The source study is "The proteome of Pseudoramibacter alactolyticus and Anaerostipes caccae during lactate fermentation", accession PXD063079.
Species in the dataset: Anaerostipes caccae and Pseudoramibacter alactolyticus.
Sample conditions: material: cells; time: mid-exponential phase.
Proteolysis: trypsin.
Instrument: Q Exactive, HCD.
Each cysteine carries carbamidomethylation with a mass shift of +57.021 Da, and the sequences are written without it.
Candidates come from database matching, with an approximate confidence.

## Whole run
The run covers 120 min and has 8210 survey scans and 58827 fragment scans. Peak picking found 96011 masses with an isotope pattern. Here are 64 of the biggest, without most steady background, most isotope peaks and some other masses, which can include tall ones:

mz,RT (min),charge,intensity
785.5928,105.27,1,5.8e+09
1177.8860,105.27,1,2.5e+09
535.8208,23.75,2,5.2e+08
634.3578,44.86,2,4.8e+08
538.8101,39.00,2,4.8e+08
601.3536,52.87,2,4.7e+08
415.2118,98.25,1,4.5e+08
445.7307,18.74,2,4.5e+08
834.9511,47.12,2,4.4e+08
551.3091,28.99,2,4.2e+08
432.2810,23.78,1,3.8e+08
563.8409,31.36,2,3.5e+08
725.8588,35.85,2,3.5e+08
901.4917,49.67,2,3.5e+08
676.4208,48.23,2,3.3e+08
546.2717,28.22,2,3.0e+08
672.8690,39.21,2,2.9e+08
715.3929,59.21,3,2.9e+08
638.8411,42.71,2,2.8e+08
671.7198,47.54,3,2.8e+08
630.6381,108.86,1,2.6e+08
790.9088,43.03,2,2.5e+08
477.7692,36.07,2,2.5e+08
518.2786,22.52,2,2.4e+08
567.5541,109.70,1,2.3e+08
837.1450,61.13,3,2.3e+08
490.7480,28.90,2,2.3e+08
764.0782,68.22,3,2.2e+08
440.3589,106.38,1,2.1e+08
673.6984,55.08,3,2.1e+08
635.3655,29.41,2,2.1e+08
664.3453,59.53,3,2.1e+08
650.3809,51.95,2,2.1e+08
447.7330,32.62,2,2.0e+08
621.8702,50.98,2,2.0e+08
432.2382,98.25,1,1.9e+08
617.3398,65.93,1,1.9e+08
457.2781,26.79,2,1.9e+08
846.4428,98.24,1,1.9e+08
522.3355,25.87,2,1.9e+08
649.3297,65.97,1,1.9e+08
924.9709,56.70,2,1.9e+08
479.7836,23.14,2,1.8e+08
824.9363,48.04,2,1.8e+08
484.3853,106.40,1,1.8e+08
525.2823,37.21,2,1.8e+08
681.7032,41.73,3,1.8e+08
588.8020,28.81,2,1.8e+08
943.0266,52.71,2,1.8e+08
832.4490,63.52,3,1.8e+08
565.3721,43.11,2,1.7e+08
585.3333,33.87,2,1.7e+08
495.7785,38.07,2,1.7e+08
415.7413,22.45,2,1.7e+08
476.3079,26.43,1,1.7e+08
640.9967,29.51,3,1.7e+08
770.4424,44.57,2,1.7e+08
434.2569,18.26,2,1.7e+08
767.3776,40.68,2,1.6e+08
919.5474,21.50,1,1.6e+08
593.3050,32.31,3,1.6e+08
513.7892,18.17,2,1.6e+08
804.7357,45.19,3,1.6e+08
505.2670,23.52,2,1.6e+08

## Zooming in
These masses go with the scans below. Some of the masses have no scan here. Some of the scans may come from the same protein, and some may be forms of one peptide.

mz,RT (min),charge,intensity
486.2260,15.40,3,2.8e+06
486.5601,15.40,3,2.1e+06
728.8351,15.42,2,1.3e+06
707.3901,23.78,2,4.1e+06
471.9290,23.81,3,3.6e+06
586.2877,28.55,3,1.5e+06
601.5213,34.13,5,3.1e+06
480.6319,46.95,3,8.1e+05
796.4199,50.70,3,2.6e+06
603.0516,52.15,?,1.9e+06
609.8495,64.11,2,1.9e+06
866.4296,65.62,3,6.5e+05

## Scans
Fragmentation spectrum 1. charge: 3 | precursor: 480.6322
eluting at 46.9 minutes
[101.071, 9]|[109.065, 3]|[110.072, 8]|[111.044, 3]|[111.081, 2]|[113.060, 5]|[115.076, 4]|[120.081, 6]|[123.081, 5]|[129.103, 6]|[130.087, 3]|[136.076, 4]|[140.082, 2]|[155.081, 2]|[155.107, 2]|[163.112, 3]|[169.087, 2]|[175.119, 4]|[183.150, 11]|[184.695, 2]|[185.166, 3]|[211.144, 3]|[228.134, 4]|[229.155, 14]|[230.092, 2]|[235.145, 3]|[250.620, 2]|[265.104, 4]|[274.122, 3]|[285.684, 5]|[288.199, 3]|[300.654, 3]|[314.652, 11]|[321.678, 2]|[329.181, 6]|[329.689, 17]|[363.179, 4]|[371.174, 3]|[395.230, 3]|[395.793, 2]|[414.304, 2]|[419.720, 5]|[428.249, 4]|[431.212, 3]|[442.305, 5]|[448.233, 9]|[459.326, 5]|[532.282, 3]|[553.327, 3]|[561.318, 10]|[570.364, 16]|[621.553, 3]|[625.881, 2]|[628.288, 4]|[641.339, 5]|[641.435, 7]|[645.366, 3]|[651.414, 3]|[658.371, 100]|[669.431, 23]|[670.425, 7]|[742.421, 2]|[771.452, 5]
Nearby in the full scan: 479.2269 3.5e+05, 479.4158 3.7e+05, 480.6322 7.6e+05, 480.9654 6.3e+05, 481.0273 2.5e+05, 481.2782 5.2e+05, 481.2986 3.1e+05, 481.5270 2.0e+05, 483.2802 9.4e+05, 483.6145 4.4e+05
Putative peptide: KISIQVLPLCLR, high
Source protein: Uncharacterized protein (ANACAC_02883, B0MHC1, Anaerostipes caccae)
Assignments:
101.071 imm. Q
175.119 y1
183.150 LP-CO internal
211.144 LP internal
228.134 QV internal
274.122 LC internal
285.684 b5 2+
288.199 y2
329.181 SIQ internal
329.689 y5 2+
371.174 PLC internal
428.249 SIQV internal
431.212 y3-NH3
442.305 b4
448.233 y3
553.327 b5-NH3
561.318 y4
570.364 b5
641.339 y5-NH3
641.435 a6
651.414 b6-H2O
658.371 y5
669.431 b6
771.452 y6

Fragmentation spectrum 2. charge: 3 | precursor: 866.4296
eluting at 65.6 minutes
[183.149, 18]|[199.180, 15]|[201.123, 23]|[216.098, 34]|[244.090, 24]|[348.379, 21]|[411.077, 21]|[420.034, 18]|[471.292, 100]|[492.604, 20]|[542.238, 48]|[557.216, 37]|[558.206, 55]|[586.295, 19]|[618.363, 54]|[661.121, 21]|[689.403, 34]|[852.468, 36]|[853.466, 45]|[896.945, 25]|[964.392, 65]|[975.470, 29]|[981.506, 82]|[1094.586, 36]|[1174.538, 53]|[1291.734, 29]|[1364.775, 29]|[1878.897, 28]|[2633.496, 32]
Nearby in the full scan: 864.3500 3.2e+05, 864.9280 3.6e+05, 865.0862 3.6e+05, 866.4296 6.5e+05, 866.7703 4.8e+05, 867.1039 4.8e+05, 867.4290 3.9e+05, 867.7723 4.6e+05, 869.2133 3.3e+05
Putative peptide: VTFDQDEEPLISQIEYAFPAGVK at M+1, low or VTFDQDEEPLISQ(+0.98)IEYAFPAGVK, low
Source protein: Uncharacterized protein (ANACAC_02883, B0MHC1, Anaerostipes caccae)
Assignments under the best match:
201.123 b2
216.098 SQ internal
471.292 y5
618.363 y6
689.403 y7
852.468 y8
853.466 y8 M+1
964.392 b8
981.506 y9
1094.586 y10
1174.538 b10

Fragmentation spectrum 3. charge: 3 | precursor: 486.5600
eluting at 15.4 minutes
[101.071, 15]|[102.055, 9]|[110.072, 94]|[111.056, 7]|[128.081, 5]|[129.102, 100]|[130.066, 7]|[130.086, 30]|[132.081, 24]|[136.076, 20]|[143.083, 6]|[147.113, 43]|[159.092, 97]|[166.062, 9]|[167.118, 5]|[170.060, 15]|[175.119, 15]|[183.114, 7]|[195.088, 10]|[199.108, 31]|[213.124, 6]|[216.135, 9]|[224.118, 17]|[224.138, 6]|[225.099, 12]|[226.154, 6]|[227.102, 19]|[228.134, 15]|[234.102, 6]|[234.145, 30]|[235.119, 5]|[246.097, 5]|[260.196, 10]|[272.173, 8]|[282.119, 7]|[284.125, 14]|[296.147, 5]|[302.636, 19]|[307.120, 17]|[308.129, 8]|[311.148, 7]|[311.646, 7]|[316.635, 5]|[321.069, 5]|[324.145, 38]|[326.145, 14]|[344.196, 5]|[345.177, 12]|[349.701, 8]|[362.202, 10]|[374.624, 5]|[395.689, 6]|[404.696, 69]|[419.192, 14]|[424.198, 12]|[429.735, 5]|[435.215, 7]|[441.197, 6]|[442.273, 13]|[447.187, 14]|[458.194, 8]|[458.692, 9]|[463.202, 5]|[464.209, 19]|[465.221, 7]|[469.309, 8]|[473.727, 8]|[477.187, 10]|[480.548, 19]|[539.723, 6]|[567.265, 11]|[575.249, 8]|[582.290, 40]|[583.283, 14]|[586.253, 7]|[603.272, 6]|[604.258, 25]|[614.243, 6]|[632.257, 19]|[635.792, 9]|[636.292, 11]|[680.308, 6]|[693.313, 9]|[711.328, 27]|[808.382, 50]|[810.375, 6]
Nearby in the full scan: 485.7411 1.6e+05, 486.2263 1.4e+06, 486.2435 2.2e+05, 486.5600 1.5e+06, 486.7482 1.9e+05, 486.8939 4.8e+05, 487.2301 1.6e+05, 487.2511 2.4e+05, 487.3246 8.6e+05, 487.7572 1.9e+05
Putative peptide: WHSTHPEGYQSK at M+1, high
Source protein: UDP-glucose 4-epimerase (ANACAC_00998, B0MBH7, Anaerostipes caccae)
Assignments:
101.071 imm. Q
102.055 imm. E
110.072 imm. H
129.102 y1-H2O
130.086 y1-NH3
136.076 imm. Y
147.113 y1
159.092 imm. W
199.108 PE-CO internal
216.135 y2-H2O
225.099 HS internal
227.102 PE internal
234.145 y2
235.119 HP internal
284.125 PEG internal
296.147 a2
324.145 b2
326.145 HST internal
344.196 y3-H2O
345.177 y3-NH3
362.202 y3
395.689 y7-H2O 2+
404.696 y7 2+
424.198 y11 3+
447.187 PEGY internal
463.202 HSTH internal
480.548 precursor-NH3 3+
567.265 y10 2+
575.249 PEGYQ internal
582.290 y5
635.792 y11 2+
636.292 y11 2+ M+1
693.313 y6-H2O
711.328 y6
808.382 y7

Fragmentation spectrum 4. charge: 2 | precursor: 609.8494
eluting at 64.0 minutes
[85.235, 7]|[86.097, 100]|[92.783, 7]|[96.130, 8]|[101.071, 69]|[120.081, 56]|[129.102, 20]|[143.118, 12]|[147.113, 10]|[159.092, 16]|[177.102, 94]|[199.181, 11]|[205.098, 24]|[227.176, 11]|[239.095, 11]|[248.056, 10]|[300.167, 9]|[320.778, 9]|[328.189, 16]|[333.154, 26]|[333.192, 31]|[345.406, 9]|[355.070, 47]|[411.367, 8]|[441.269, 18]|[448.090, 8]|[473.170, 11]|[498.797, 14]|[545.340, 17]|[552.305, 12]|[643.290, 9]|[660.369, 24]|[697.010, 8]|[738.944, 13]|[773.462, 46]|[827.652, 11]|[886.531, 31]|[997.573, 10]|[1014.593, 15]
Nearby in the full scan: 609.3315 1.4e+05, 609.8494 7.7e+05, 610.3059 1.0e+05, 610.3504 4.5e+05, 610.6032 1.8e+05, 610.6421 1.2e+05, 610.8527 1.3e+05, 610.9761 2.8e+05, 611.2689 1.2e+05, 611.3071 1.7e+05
Putative peptide: GFQILDVLWK, high
Source protein: Uncharacterized protein (ANACAC_02883, B0MHC1, Anaerostipes caccae)
Assignments:
86.097 imm. L/I
101.071 imm. Q
120.081 imm. F
129.102 y1-H2O
147.113 y1
159.092 imm. W
177.102 a2
199.181 IL-CO internal
205.098 b2
227.176 IL internal
300.167 LW internal
333.154 b3
333.192 y2
441.269 ILDV internal
498.797 y8-H2O 2+
545.340 y4
660.369 y5
773.462 y6
886.531 y7
997.573 y8-NH3
1014.593 y8

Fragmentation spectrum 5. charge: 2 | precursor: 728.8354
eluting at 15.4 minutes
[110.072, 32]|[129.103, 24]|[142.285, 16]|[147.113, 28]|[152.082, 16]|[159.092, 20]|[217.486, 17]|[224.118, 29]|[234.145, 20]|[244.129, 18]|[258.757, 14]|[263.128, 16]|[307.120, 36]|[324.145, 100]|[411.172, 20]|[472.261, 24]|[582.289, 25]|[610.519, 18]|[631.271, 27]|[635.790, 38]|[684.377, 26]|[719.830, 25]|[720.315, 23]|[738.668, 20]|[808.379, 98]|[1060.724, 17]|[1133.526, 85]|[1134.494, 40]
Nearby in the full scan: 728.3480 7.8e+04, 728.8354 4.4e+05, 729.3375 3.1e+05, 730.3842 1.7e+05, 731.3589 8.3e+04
Putative peptide: WHSTHPEGYQSK, high
Source protein: UDP-glucose 4-epimerase (ANACAC_00998, B0MBH7, Anaerostipes caccae)
Assignments:
110.072 imm. H
129.103 y1-H2O
147.113 y1
159.092 imm. W
234.145 y2
324.145 b2
411.172 b3
582.289 y5
631.271 b5-H2O
635.790 y11 2+
719.830 precursor-H2O 2+
720.315 precursor-NH3 2+
808.379 y7
1133.526 y10

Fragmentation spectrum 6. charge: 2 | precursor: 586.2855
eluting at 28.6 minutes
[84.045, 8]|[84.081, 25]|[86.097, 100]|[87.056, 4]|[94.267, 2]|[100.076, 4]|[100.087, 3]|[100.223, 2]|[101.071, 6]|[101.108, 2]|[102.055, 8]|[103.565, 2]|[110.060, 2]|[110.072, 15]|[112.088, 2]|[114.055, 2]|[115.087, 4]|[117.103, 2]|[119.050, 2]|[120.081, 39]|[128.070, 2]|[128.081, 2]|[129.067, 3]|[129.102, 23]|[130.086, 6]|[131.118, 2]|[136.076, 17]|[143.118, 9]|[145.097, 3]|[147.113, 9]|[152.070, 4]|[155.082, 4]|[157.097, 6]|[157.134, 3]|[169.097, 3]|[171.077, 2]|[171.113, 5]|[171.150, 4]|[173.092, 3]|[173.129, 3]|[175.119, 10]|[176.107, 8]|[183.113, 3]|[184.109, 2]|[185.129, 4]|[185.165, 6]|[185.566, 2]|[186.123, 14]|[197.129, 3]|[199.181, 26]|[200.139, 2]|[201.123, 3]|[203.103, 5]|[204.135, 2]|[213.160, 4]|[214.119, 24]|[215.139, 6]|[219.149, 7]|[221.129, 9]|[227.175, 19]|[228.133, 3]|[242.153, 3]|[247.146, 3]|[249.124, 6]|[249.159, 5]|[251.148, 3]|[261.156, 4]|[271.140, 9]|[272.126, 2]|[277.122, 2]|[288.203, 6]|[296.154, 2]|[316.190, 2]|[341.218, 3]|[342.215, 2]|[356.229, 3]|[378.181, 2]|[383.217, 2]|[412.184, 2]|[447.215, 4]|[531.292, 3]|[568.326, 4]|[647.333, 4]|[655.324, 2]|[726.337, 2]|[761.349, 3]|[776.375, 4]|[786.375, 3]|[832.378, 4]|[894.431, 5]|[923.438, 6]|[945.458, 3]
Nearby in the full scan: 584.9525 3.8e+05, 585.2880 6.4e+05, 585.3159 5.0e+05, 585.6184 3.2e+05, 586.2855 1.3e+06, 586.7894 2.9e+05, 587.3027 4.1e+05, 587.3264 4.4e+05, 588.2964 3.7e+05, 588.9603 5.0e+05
Putative peptide: FTFETVGENK, fairly high
Source protein: Uncharacterized protein (ANACAC_02883, B0MHC1, Anaerostipes caccae)
Assignments:
84.045 imm. E-H2O
84.081 imm. K-NH3
87.056 imm. N
101.108 imm. K
102.055 imm. E
120.081 imm. F
129.102 y1-H2O
130.086 y1-NH3
147.113 y1
221.129 a2
249.124 b2
261.156 y2
378.181 b3-H2O
447.215 y4
647.333 y6
776.375 y7
923.438 y8

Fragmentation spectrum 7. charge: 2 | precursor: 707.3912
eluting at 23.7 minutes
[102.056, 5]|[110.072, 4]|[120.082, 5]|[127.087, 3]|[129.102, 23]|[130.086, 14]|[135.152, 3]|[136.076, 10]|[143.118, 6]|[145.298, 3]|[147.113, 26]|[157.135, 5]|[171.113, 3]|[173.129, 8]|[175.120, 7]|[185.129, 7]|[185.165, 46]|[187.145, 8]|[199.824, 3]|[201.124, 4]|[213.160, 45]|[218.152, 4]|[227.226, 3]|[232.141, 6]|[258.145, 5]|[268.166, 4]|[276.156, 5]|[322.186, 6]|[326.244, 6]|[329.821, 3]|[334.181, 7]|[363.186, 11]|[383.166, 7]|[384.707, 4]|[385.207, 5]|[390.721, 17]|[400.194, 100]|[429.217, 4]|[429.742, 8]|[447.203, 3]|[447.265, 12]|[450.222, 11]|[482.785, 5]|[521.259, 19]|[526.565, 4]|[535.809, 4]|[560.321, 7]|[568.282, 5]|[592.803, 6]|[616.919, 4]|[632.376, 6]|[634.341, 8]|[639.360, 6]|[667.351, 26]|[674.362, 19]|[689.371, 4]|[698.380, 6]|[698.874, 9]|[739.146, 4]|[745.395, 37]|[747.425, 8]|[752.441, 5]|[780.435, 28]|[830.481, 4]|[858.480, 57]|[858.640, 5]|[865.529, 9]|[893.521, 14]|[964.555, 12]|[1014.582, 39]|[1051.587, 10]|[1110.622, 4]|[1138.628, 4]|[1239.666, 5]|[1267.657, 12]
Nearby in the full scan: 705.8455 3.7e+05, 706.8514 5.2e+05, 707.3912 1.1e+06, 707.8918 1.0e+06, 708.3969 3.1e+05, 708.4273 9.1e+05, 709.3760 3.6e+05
Putative peptide: RAGDPAVLIASSEK, high
Source protein: UDP-glucose 4-epimerase (ANACAC_00998, B0MBH7, Anaerostipes caccae)
Assignments:
102.056 imm. E
129.102 y1-H2O
130.086 y1-NH3
143.118 AV-CO internal
147.113 y1
157.135 IA-CO internal
171.113 AV internal
185.129 IA internal
185.165 VL-CO internal
213.160 VL internal
258.145 y2-H2O
268.166 PAV internal
276.156 y2
326.244 VLI internal
334.181 b7 2+
363.186 y3
383.166 b4-NH3
390.721 b8 2+
400.194 b4
447.265 b9 2+
450.222 y4
482.785 b10 2+
521.259 y5
568.282 b6
634.341 y6
639.360 a7
667.351 b7
698.380 precursor-H2O 2+
698.874 precursor-NH3 2+
747.425 y7
752.441 a8
780.435 b8
865.529 a9
893.521 b9
964.555 b10
1014.582 y10
1051.587 b11
1110.622 a12
1138.628 b12
1239.666 y13-H2O
1267.657 b13

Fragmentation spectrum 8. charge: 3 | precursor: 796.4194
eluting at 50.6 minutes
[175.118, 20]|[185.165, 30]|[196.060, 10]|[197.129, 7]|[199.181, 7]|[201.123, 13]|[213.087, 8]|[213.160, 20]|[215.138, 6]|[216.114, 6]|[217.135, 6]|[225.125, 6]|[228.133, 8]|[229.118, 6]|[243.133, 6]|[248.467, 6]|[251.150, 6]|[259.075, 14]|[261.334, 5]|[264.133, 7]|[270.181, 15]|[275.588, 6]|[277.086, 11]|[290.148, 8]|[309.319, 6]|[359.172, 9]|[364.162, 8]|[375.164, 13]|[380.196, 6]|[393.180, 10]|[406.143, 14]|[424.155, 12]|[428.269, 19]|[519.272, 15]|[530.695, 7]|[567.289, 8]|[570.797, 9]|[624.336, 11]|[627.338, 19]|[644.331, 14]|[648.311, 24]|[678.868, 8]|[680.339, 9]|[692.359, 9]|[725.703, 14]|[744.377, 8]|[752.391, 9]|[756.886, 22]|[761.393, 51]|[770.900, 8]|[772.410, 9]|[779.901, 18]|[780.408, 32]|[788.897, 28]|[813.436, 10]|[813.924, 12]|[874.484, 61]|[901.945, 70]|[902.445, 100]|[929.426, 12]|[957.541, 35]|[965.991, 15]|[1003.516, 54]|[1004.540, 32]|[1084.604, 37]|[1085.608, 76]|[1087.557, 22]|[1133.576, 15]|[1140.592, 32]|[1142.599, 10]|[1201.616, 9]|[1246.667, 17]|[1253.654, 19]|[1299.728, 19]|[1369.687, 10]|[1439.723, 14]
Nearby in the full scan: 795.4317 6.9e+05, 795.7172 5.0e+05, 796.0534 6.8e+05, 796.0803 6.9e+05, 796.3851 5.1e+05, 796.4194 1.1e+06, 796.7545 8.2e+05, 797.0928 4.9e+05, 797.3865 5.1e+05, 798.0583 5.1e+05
Putative peptide: VLGWKPEHADLHEIIESAWR at M+1, high
Source protein: UDP-glucose 4-epimerase (ANACAC_00998, B0MBH7, Anaerostipes caccae)
Assignments:
175.118 y1
185.165 a2
201.123 DL-CO internal
213.160 b2
215.138 EI-CO internal
225.125 EI-H2O internal
229.118 DL internal
243.133 EI internal
251.150 LH internal
270.181 b3
364.162 PEH internal
380.196 LHE internal
519.272 y4
567.289 b10 2+
570.797 y9 2+
627.338 y10 2+
648.311 y5
692.359 b12 2+
744.377 y6-NH3
756.886 b13 2+
761.393 y6
779.901 y13-H2O 2+
780.408 y13-H2O 2+ M+1
788.897 y13 2+
813.436 b14 2+
874.484 y7
901.945 y15 2+
902.445 y15 2+ M+1
965.991 y16 2+
1003.516 y8
1087.557 y18 2+
1133.576 b10
1140.592 y9
1246.667 b11
1253.654 y10
1439.723 y12

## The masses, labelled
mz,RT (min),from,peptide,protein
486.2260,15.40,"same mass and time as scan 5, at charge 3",WHSTHPEGYQSK,UDP-glucose 4-epimerase (B0MBH7)
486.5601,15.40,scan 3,WHSTHPEGYQSK at M+1,UDP-glucose 4-epimerase (B0MBH7)
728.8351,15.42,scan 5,WHSTHPEGYQSK,UDP-glucose 4-epimerase (B0MBH7)
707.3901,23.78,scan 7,RAGDPAVLIASSEK,UDP-glucose 4-epimerase (B0MBH7)
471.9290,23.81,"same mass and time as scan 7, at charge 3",RAGDPAVLIASSEK,UDP-glucose 4-epimerase (B0MBH7)
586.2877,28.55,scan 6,FTFETVGENK,Uncharacterized protein (B0MHC1)
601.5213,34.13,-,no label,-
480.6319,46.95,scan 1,KISIQVLPLCLR,Uncharacterized protein (B0MHC1)
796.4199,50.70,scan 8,VLGWKPEHADLHEIIESAWR at M+1,UDP-glucose 4-epimerase (B0MBH7)
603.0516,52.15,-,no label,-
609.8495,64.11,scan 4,GFQILDVLWK,Uncharacterized protein (B0MHC1)
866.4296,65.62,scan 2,VTFDQDEEPLISQIEYAFPAGVK at M+1 (uncertain),Uncharacterized protein (B0MHC1)

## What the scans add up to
- Scans 1, 2, 4 and 6: 4 peptides of Uncharacterized protein (ANACAC_02883, B0MHC1, Anaerostipes caccae). These scans cover residues 8-17, 36-58, 249-260 and 344-353 of its 430 residues.
- Scans 3, 5, 7 and 8: 3 peptides of UDP-glucose 4-epimerase (ANACAC_00998, B0MBH7, Anaerostipes caccae). These scans cover residues 21-34 and 38-69 of its 69 residues.